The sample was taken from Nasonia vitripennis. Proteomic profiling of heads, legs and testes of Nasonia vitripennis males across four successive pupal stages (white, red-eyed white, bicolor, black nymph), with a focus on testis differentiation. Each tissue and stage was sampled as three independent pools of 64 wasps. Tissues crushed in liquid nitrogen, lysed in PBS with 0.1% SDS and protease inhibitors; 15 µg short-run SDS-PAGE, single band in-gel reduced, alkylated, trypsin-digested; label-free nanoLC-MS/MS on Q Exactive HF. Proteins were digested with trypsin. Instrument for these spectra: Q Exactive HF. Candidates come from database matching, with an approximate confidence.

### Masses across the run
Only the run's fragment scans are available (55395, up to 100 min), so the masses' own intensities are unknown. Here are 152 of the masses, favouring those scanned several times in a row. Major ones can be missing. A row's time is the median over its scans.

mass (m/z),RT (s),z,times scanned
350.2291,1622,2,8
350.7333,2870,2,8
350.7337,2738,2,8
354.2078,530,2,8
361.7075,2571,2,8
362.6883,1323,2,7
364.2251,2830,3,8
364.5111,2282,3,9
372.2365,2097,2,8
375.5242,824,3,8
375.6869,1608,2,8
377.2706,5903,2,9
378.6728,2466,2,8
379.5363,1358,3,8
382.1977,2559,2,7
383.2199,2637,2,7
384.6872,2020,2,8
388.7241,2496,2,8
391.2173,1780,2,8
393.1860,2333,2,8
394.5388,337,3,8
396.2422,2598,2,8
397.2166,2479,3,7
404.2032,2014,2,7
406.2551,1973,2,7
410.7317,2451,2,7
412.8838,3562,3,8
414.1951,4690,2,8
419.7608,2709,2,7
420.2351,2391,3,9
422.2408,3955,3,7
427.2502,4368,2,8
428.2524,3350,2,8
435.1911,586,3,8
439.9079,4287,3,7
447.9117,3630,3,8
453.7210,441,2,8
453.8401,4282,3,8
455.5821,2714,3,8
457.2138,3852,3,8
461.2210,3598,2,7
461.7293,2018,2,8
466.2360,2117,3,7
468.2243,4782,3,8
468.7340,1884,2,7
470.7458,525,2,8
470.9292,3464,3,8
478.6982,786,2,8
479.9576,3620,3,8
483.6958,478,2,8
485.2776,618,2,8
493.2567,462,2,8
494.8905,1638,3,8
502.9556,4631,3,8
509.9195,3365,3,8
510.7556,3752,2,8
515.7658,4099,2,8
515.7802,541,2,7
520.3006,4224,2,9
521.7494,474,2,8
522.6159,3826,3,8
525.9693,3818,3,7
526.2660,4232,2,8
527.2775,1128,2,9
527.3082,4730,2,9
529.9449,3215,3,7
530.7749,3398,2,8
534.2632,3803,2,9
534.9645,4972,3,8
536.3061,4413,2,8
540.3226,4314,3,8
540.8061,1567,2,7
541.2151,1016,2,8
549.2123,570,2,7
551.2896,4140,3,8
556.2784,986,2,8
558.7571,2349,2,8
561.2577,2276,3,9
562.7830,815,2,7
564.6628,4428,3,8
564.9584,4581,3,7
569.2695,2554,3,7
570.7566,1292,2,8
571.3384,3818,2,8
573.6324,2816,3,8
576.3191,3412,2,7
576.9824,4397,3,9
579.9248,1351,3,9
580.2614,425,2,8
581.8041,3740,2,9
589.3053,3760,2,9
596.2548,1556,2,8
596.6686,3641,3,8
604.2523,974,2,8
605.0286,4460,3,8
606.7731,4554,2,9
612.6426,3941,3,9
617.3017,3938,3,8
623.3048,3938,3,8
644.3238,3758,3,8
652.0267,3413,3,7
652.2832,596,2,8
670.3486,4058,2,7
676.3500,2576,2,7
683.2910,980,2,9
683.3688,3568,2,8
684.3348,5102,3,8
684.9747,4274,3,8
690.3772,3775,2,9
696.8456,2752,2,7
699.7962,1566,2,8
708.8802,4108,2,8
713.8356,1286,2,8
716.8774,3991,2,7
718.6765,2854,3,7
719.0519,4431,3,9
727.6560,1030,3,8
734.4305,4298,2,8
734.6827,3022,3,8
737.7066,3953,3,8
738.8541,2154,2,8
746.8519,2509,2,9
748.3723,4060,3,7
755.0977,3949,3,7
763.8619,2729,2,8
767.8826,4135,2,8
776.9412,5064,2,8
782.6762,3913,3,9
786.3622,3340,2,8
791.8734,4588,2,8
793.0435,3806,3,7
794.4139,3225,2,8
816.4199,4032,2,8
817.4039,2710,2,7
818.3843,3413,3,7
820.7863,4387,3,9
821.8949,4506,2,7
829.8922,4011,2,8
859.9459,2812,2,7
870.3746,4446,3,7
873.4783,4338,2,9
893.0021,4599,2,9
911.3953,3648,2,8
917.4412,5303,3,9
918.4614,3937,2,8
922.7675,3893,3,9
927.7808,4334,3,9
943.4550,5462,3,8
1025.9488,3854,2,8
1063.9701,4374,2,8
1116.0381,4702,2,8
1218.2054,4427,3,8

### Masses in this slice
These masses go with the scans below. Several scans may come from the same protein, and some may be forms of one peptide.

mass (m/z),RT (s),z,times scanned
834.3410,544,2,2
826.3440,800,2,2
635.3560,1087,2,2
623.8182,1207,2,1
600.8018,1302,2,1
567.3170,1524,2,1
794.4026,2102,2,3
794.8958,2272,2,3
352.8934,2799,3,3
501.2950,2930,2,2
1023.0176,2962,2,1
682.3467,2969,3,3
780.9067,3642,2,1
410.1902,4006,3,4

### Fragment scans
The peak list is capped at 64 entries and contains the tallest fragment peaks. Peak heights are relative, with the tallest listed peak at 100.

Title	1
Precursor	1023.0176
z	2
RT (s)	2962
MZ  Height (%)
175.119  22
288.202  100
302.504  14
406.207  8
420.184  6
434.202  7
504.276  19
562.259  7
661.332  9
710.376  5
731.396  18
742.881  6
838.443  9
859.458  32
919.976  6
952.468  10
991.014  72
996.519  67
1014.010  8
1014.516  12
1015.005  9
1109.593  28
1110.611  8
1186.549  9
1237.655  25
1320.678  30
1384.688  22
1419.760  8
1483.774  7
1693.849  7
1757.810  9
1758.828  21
Best candidate: AAYGAQVM[Oxidation]QLHQQVTDLR (confidence 99%)
Protein: Uncharacterized protein (A0A7M7Q8T5)
Ion assignments: y1 175.12, y2 288.20, a5 406.21, int(YGAQ) 420.18, b5 434.20, y4 504.28, b6 562.26, b7 661.33, y6 731.40, y7 859.46, precursor-CH4SO(2+) 991.01, y8 996.52, precursor-H2O(2+) 1014.01, precursor-NH3(2+) 1014.52, y9 1109.59, b11 1186.55, y10 1237.66, y11 1384.69, y12-CH4SO 1419.76, y12 1483.77, b16 1757.81

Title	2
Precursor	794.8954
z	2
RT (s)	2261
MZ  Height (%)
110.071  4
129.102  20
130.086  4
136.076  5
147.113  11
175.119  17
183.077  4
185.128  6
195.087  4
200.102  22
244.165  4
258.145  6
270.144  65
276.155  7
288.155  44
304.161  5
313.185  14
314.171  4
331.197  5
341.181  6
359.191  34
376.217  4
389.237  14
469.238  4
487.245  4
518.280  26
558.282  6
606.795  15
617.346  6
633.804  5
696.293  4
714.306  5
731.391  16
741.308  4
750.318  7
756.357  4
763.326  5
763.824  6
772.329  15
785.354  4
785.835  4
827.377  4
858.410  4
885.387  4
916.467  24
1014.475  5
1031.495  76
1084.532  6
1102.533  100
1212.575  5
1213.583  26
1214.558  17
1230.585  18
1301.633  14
Best candidate: SSLAQAN[Deamidated]GQNVELEK (confidence 99%)
Protein: Uncharacterized protein (A0A7M7Q8T5)
Ion assignments: y1-H2O 129.10, y1-NH3 130.09, y1 147.11, int(LA) 185.13, int(AQ) 200.10, y2-H2O 258.15, b3-H2O 270.14, y2 276.16, b3 288.16, int(LAQ) 313.19, a4 331.20, b4-H2O 341.18, b4 359.19, y3 389.24, b5-H2O 469.24, b5 487.25, y4 518.28, b6 558.28, y11-H2O(2+) 606.80, y5 617.35, y6 731.39, y8 916.47, y9-NH3 1014.48, y9 1031.50, y10-H2O 1084.53, y10 1102.53, y11-H2O 1212.58, y11 1230.59, y12 1301.63

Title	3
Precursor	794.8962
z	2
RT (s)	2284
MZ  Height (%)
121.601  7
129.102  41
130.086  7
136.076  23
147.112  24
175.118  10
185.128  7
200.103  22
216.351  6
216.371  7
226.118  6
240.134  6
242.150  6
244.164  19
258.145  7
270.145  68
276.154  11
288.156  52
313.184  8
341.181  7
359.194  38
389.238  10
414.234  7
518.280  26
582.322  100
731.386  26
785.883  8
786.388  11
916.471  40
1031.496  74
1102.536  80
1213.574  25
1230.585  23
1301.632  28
Same precursor as scan 2 and at about the same time. The peaks in common include that scan's y3, y4, y6, y8, y9, y10, y11 and y12.
Best candidate: SSLAQAN[Deamidated]GQNVELEK (confidence 99%)
Protein: Uncharacterized protein (A0A7M7Q8T5)
Ion assignments: y1-H2O 129.10, y1-NH3 130.09, y1 147.11, int(LA) 185.13, int(AQ) 200.10, y2-H2O 258.15, b3-H2O 270.15, y2 276.15, b3 288.16, int(LAQ) 313.18, b4-H2O 341.18, b4 359.19, y3 389.24, y4 518.28, y6 731.39, precursor-H2O(2+) 785.88, precursor-NH3(2+) 786.39, y8 916.47, y9 1031.50, y10 1102.54, y11-NH3 1213.57, y11 1230.59, y12 1301.63

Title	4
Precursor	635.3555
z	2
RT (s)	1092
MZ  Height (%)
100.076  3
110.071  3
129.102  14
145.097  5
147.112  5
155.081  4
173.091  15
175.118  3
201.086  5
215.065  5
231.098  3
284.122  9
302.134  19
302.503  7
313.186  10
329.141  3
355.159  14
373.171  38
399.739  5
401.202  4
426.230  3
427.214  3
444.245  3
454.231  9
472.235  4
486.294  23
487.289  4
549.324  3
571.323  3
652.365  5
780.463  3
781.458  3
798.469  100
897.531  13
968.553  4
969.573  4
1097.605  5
Best candidate: ATEAVPSKPIEK (confidence 99%)
Protein: Probable NADH dehydrogenase [ubiquinone] iron-sulfur protein 7, mitochondrial (A0A7M7QRQ9)
Ion assignments: y1-H2O 129.10, a2 145.10, y1 147.11, b2-H2O 155.08, b2 173.09, int(EA) 201.09, int(TE) 231.10, b3-H2O 284.12, b3 302.13, int(PSK) 313.19, b4-H2O 355.16, b4 373.17, y7(2+) 399.74, int(TEAV) 401.20, a5 444.25, b5-H2O 454.23, b5 472.24, y4 486.29, int(PSKPIE) 652.37, y7-H2O 780.46, y7 798.47, y8 897.53, y10 1097.61

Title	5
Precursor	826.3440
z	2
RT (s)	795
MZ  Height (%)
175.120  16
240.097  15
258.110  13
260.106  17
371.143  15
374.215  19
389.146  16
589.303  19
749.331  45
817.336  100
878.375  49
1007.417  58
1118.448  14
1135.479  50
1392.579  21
Best candidate: QMEQQEEC[Carbamidomethyl]SQAQR (confidence 99%)
Protein: Uncharacterized protein (A0A7M7Q8T5)
Ion assignments: y1 175.12, int(EQ-H2O) 240.10, int(EQ) 258.11, b2 260.11, b3-H2O 371.14, y3 374.22, b3 389.15, y5 589.30, y6 749.33, precursor-H2O(2+) 817.34, y7 878.38, y8 1007.42, y9-NH3 1118.45, y9 1135.48, y11 1392.58

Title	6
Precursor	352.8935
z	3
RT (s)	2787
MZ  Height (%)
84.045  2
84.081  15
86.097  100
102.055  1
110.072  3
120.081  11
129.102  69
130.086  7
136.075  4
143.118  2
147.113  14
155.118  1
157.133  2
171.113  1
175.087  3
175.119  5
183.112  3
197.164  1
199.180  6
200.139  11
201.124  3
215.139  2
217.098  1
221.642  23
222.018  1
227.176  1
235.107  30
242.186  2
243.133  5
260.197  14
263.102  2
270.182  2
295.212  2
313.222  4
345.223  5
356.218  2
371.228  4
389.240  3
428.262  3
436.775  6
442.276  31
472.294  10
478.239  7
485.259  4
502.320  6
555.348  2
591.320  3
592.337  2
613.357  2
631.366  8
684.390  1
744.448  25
Best candidate: IAKLELELK (confidence 99%)
Protein: Uncharacterized protein (A0A7M7Q8T5)
Ion assignments: immonium E-H2O 84.05, immonium K-NH3 84.08, immonium L/I 86.10, immonium E 102.06, y1-H2O 129.10, y1-NH3 130.09, y1 147.11, a2 157.13, int(AK) 200.14, int(LE-CO) 215.14, y2-H2O 242.19, int(LE) 243.13, y2 260.20, b3-H2O 295.21, b3 313.22, int(LEL) 356.22, y3-H2O 371.23, y3 389.24, y7-NH3(2+) 428.26, y7(2+) 436.78, y8(2+) 472.29, int(LELE) 485.26, y4 502.32, b5 555.35, y5-H2O 613.36, y5 631.37, y6 744.45

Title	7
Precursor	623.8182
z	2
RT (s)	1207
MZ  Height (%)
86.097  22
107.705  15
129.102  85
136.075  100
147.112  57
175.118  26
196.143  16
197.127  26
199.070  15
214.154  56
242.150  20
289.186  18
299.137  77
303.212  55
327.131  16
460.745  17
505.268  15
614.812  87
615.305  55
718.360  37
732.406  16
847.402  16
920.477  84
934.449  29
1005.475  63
Best candidate: QLASEENSVAAK (confidence 95%)
Protein: Cilia- and flagella-associated protein 58 central coiled coil domain-containing protein (A0A7M7LRR0)
Ion assignments: immonium L/I 86.10, y1-H2O 129.10, y1 147.11, a2 214.15, b2 242.15, y3 289.19, precursor-H2O(2+) 614.81, precursor-NH3(2+) 615.31, y7 718.36, y8 847.40, y9 934.45, y10 1005.48

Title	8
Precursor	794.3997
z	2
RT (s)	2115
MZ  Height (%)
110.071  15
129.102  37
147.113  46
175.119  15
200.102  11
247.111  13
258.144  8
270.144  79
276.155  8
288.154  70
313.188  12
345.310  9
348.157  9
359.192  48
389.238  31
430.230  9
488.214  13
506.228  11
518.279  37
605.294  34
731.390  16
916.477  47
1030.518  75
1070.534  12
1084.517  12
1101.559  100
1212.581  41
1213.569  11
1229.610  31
Against scan 2, this peptide measures about 0.99 Da lighter. The peaks in common include that scan's b3, b4, y1, y2, y3, y4, y6 and y8. Moved by the same mass: that scan's y9 to 1030.52, y10 to 1101.56, y11 to 1229.61.
Best candidate: SSLAQANGQNVELEK (confidence 99%)
Protein: Uncharacterized protein (A0A7M7Q8T5)
Ion assignments: y1-H2O 129.10, y1 147.11, int(AQ) 200.10, y2-H2O 258.14, b3-H2O 270.14, y2 276.16, b3 288.15, int(LAQ) 313.19, b4 359.19, y3 389.24, y7(2+) 430.23, y4 518.28, y6 731.39, y8 916.48, y9 1030.52, b11 1070.53, y10-NH3 1084.52, y10 1101.56, y11-NH3 1212.58, y11 1229.61

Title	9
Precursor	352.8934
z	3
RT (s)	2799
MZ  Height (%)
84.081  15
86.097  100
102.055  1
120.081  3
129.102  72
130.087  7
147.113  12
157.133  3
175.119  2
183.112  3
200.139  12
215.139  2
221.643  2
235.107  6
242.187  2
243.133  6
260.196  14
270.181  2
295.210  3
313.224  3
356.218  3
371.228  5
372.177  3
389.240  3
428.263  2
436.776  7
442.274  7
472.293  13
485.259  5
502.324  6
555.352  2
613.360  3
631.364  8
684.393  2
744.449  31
The same precursor as scan 6 and at about the same time. The peaks in common include scan 6's y1, y2, y3, y4, y5, y6, y7(2+) and y8(2+).
Best candidate: IAKLELELK (confidence 99%)
Protein: Uncharacterized protein (A0A7M7Q8T5)
Ion assignments: immonium K-NH3 84.08, immonium L/I 86.10, immonium E 102.06, y1-H2O 129.10, y1-NH3 130.09, y1 147.11, a2 157.13, int(AK) 200.14, int(LE-CO) 215.14, y2-H2O 242.19, int(LE) 243.13, y2 260.20, b3-H2O 295.21, b3 313.22, int(LEL) 356.22, y3-H2O 371.23, int(ELE) 372.18, y3 389.24, y7-NH3(2+) 428.26, y7(2+) 436.78, y8(2+) 472.29, int(LELE) 485.26, y4 502.32, b5 555.35, y5-H2O 613.36, y5 631.36, y6 744.45

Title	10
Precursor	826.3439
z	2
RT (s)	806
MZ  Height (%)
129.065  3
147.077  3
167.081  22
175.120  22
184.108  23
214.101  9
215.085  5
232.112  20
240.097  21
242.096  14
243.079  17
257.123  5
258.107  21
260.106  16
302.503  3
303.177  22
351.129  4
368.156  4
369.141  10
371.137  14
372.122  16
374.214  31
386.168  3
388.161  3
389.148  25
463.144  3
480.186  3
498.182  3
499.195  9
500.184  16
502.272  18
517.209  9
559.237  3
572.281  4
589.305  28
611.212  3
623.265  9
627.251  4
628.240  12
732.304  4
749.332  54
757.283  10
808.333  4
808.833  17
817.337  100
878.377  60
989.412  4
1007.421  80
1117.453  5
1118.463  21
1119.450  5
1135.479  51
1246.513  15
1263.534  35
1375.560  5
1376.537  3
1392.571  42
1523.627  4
The same precursor as scan 5 and at about the same time. The peaks in common include scan 5's y1, y3, y5, y6, y7, y8, y9 and y11.
Best candidate: QMEQQEEC[Carbamidomethyl]SQAQR (confidence 99%)
Protein: Uncharacterized protein (A0A7M7Q8T5)
Ion assignments: y1 175.12, a2 232.11, int(EQ-H2O) 240.10, b2-H2O 242.10, b2-NH3 243.08, int(QQ) 257.12, int(EQ) 258.11, b2 260.11, y2 303.18, int(EQQ-H2O) 368.16, b3-H2O 371.14, b3-NH3 372.12, y3 374.21, int(EQQ) 386.17, b3 389.15, b4-H2O 499.20, b4-NH3 500.18, y4 502.27, b4 517.21, y9-H2O(2+) 559.24, y5-NH3 572.28, y5 589.31, y10-H2O(2+) 623.27, b5-H2O 627.25, b5-NH3 628.24, y6-NH3 732.30, y6 749.33, b6-NH3 757.28, precursor-H2O(2+) 817.34, y7 878.38, y8-H2O 989.41, y8 1007.42, y9 1135.48, y10-NH3 1246.51, y10 1263.53, y11-NH3 1375.56, y11 1392.57, y12 1523.63

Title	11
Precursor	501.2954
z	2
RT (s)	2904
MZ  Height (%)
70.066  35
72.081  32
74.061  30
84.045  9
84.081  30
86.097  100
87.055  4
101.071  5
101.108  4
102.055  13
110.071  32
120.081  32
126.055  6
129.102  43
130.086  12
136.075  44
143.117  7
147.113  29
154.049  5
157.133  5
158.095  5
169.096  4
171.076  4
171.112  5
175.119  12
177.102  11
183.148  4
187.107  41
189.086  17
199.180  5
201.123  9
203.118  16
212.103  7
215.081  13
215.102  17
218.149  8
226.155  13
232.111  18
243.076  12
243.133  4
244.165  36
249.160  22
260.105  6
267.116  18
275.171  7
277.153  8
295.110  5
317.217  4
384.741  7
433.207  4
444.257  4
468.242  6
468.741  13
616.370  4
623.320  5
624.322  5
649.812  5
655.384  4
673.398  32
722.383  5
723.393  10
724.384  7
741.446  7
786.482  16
Best candidate: DVIGTQIVR selected as M+1 (confidence 75%); or SLQGEIRAK (confidence 5%)
Different peptides fit this precursor.
Protein: Cilia- and flagella-associated protein 58 central coiled coil domain-containing protein (A0A7M7LRR0), if the peptide is right
Ion assignments, assuming the first: immonium V 72.08, immonium T 74.06, immonium Q-NH3 84.05, immonium L/I 86.10, immonium Q 101.07, y1 175.12, a2 187.11, b2 215.10, y7-H2O(2+) 384.74, b5-H2O 468.24, y6-H2O 655.38, y6 673.40, y7 786.48

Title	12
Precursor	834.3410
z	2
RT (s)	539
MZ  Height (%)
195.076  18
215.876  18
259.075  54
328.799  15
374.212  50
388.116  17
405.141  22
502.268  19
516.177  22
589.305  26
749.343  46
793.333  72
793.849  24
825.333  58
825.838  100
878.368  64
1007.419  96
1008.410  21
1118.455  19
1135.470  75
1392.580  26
Against scan 5, this peptide measures about 15.99 Da heavier. Recurring here: scan 5's y3, y5, y6, y7, y8, y9 and y11. Shifted by that mass: scan 5's b3 to 405.14.
Best candidate: QM[Oxidation]EQQEEC[Carbamidomethyl]SQAQR (confidence 99%)
Protein: Uncharacterized protein (A0A7M7Q8T5)
Ion assignments: b2-NH3 259.08, y3 374.21, b3-NH3 388.12, b3 405.14, y4 502.27, b4-NH3 516.18, y5 589.31, y6 749.34, precursor-H2O(2+) 825.33, precursor-NH3(2+) 825.84, y7 878.37, y8 1007.42, y9-NH3 1118.46, y9 1135.47, y11 1392.58

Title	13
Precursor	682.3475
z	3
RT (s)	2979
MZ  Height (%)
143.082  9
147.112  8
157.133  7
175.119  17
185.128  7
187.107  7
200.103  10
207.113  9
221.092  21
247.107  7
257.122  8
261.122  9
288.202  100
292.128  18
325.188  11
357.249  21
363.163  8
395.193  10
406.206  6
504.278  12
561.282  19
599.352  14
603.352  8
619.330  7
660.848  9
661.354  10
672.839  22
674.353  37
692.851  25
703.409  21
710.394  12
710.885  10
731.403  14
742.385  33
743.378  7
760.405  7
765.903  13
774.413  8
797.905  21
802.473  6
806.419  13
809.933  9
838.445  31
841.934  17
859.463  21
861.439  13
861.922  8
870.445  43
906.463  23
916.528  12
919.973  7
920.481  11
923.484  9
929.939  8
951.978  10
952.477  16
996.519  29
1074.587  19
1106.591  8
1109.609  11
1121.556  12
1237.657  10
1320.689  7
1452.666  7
The same neutral mass as scan 1, at another charge and at about the same time. The peaks in common include that scan's y1, y2, y4, y6, y7, y8, y9 and y10.
Best candidate: AAYGAQVM[Oxidation]QLHQQVTDLR (confidence 99%)
Protein: Uncharacterized protein (A0A7M7Q8T5)
Ion assignments: b2 143.08, y1 175.12, int(AQ) 200.10, int(YG) 221.09, int(QQ) 257.12, y2 288.20, int(AYG) 292.13, b4 363.16, y4 504.28, y5 603.35, y10(2+) 619.33, y11(2+) 692.85, y6 731.40, y12(2+) 742.39, y13-CH4SO(2+) 774.41, y13-NH3(2+) 797.91, y13(2+) 806.42, y14-CH4SO(2+) 809.93, y15-CH4SO(2+) 838.45, y14(2+) 841.93, y7 859.46, y15-H2O(2+) 861.44, y15-NH3(2+) 861.92, y15(2+) 870.45, y16-CH4SO(2+) 919.97, y16-CH4SO(2+) 13C 920.48, y16(2+) 951.98, y16(2+) 13C 952.48, y8 996.52, y9 1109.61, y10 1237.66

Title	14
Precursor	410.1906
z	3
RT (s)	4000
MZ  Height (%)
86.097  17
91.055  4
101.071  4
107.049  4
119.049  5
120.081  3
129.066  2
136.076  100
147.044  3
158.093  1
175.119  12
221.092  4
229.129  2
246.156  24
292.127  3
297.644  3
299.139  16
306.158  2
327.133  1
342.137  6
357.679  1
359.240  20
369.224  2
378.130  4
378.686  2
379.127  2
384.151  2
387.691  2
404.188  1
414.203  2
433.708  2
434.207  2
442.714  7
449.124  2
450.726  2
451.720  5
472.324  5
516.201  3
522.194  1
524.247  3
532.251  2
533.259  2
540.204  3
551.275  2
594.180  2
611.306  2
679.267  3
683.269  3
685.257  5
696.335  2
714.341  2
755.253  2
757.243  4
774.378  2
Best candidate: no peptide assigned

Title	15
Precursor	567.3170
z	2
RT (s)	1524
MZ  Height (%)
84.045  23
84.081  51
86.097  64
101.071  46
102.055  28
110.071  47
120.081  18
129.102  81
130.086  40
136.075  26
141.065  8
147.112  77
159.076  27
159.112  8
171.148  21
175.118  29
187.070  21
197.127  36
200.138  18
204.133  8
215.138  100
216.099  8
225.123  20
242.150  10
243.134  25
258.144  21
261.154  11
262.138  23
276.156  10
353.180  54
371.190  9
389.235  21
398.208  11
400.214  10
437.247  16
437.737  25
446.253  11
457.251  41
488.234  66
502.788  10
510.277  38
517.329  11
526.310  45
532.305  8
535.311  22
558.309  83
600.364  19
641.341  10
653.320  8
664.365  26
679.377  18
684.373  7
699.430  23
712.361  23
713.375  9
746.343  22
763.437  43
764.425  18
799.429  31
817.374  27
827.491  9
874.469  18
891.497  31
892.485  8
Best candidate: ELQVM[Oxidation]KLEK (confidence 99%)
Protein: Uncharacterized protein (A0A7M7Q8T5)
Ion assignments: immonium E-H2O 84.05, immonium K-NH3 84.08, immonium L/I 86.10, immonium Q 101.07, a1 102.06, y1-H2O 129.10, y1-NH3 130.09, y1 147.11, a2 215.14, b2-H2O 225.12, int(LQ) 242.15, b2 243.13, y2-H2O 258.14, y2 276.16, b3-H2O 353.18, b3 371.19, y3 389.24, y7-H2O(2+) 437.25, y7-NH3(2+) 437.74, y7(2+) 446.25, y8(2+) 502.79, y4 517.33, precursor-CH4SO(2+) 535.31, precursor-H2O(2+) 558.31, y5 664.37, y6 763.44, y7-NH3 874.47, y7 891.50

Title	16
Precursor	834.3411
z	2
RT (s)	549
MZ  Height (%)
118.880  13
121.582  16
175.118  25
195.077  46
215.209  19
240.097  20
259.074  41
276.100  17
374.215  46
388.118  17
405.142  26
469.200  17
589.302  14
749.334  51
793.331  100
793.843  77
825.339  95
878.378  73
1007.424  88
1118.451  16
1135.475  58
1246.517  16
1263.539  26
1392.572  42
The same precursor as scan 12 and at about the same time. The peaks in common include scan 12's b3, y3, y5, y6, y7, y8, y9 and y11.
Best candidate: QM[Oxidation]EQQEEC[Carbamidomethyl]SQAQR (confidence 99%)
Protein: Uncharacterized protein (A0A7M7Q8T5)
Ion assignments: y1 175.12, b2-NH3 259.07, b2 276.10, y3 374.22, b3-NH3 388.12, b3 405.14, b4-CH4SO 469.20, y5 589.30, y6 749.33, precursor-H2O(2+) 825.34, y7 878.38, y8 1007.42, y9-NH3 1118.45, y9 1135.48, y10-NH3 1246.52, y10 1263.54, y11 1392.57

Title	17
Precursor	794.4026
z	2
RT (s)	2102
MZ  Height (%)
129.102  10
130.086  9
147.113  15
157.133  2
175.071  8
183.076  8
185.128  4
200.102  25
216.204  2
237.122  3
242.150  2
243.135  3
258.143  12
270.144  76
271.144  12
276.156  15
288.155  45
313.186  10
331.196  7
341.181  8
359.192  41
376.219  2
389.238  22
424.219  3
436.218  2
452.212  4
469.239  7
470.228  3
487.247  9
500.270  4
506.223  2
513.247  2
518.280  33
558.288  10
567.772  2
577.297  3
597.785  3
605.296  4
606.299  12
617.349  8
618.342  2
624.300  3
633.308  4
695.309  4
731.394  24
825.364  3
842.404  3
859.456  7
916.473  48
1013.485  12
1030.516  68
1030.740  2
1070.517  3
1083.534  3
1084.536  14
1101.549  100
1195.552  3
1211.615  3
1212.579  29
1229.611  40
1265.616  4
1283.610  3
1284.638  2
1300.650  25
The same precursor as scan 8 and at about the same time. The peaks in common include scan 8's y2, y3, y4, y6, y8, y9, y10 and y11.
Best candidate: SSLAQANGQNVELEK (confidence 99%)
Protein: Uncharacterized protein (A0A7M7Q8T5)
Ion assignments: y1-H2O 129.10, y1-NH3 130.09, y1 147.11, int(LA-CO) 157.13, b2 175.07, int(LA) 185.13, int(AQ) 200.10, int(EL) 243.14, y2-H2O 258.14, b3-H2O 270.14, y2 276.16, b3 288.16, int(LAQ) 313.19, a4 331.20, b4-H2O 341.18, b4 359.19, y3 389.24, b5-H2O 469.24, b5-NH3 470.23, b5 487.25, y4-H2O 500.27, y4 518.28, b6 558.29, y11-H2O(2+) 606.30, y5 617.35, y6 731.39, y7 859.46, y8 916.47, y9-NH3 1013.49, y9 1030.52, b11 1070.52, y10-H2O 1083.53, y10 1101.55, y11-NH3 1212.58, y11 1229.61, y12-NH3 1283.61, y12 1300.65

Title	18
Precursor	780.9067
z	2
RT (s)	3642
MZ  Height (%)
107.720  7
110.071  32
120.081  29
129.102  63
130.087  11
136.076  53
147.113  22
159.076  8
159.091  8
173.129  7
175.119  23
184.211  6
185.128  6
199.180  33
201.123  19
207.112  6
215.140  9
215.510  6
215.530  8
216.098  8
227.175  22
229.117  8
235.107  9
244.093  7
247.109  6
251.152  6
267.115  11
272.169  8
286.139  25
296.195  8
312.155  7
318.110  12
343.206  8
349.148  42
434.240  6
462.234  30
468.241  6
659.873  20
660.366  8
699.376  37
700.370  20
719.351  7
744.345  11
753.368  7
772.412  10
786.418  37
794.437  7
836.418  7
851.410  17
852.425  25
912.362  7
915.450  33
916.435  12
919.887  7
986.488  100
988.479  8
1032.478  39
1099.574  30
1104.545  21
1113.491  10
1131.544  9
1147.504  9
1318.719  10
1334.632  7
Best candidate: SFNLIAESPSPAATR (confidence 99%)
Protein: Ras GTPase-activating protein 1 (A0A7M7Q9Z1)
Ion assignments: immonium F 120.08, y1 175.12, a2 207.11, b2 235.11, b3 349.15, a4 434.24, b4 462.23, y7 699.38, y8 786.42, y9 915.45, y10 986.49, y11 1099.57

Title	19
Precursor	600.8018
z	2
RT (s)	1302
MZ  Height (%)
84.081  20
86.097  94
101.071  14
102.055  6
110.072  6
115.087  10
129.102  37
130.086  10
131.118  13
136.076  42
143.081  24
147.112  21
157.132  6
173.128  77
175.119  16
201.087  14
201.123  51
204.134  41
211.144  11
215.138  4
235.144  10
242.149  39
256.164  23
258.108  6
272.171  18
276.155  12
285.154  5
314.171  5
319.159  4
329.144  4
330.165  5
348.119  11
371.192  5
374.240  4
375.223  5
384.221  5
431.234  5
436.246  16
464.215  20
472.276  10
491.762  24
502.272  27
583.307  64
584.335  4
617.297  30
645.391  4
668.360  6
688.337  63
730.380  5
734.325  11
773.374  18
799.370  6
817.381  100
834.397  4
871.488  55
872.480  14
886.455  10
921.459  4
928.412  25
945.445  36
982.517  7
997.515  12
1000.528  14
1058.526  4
Best candidate: AALQEADANAAR (confidence 99%)
Protein: Cilia- and flagella-associated protein 58 central coiled coil domain-containing protein (A0A7M7LRR0)
Ion assignments: immonium L/I 86.10, immonium Q 101.07, immonium E 102.06, a2 115.09, b2 143.08, y1 175.12, b3 256.16, int(ADA) 258.11, int(QEA) 329.14, int(LQE) 371.19, b4 384.22, y4 431.23, y9-H2O(2+) 464.22, y5 502.27, y6 617.30, y7 688.34, y8-H2O 799.37, y8 817.38, y9-NH3 928.41, y9 945.45, y10 1058.53
Probable second peptide in the scan: TVEPEKVVDGK/2 at m/z 600.83, with y1 147.11, b2 201.12, y2 204.13, y3 319.16, b3 330.17, y6 645.39, y8 871.49, b9 997.52, y9 1000.53

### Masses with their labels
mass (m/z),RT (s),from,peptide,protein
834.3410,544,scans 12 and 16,QM[Oxidation]EQQEEC[Carbamidomethyl]SQAQR,Uncharacterized protein (A0A7M7Q8T5)
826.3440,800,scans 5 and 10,QMEQQEEC[Carbamidomethyl]SQAQR,Uncharacterized protein (A0A7M7Q8T5)
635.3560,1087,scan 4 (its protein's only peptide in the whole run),ATEAVPSKPIEK,"Probable NADH dehydrogenase [ubiquinone] iron-sulfur protein 7, mitochondrial (A0A7M7QRQ9) (rests on one peptide)"
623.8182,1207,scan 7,QLASEENSVAAK,Cilia- and flagella-associated protein 58 central coiled coil domain-containing protein (A0A7M7LRR0)
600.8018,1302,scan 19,AALQEADANAAR,Cilia- and flagella-associated protein 58 central coiled coil domain-containing protein (A0A7M7LRR0)
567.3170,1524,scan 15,ELQVM[Oxidation]KLEK,Uncharacterized protein (A0A7M7Q8T5)
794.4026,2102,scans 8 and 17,SSLAQANGQNVELEK,Uncharacterized protein (A0A7M7Q8T5)
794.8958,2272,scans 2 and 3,SSLAQAN[Deamidated]GQNVELEK,Uncharacterized protein (A0A7M7Q8T5)
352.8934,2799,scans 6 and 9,IAKLELELK,Uncharacterized protein (A0A7M7Q8T5)
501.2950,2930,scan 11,DVIGTQIVR selected as M+1 (uncertain),"Cilia- and flagella-associated protein 58 central coiled coil domain-containing protein (A0A7M7LRR0), if the peptide is right"
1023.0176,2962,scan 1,AAYGAQVM[Oxidation]QLHQQVTDLR,Uncharacterized protein (A0A7M7Q8T5)
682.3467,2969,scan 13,AAYGAQVM[Oxidation]QLHQQVTDLR,Uncharacterized protein (A0A7M7Q8T5)
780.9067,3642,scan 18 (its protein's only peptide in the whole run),SFNLIAESPSPAATR,Ras GTPase-activating protein 1 (A0A7M7Q9Z1) (rests on one peptide)
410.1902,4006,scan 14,not assigned,-

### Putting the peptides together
- Scans 1, 2, 3, 5, 6, 8, 9, 10, 12, 13, 15, 16 and 17: 5 peptides of Uncharacterized protein (A0A7M7Q8T5). These scans cover residues 510-542, 615-623, 627-639 and 646-654 of its 668 residues.
- Scans 7 and 19: 2 peptides of Cilia- and flagella-associated protein 58 central coiled coil domain-containing protein (A0A7M7LRR0). These scans cover residues 156-167 and 601-612 of its 890 residues. Scan 11 may belong here too.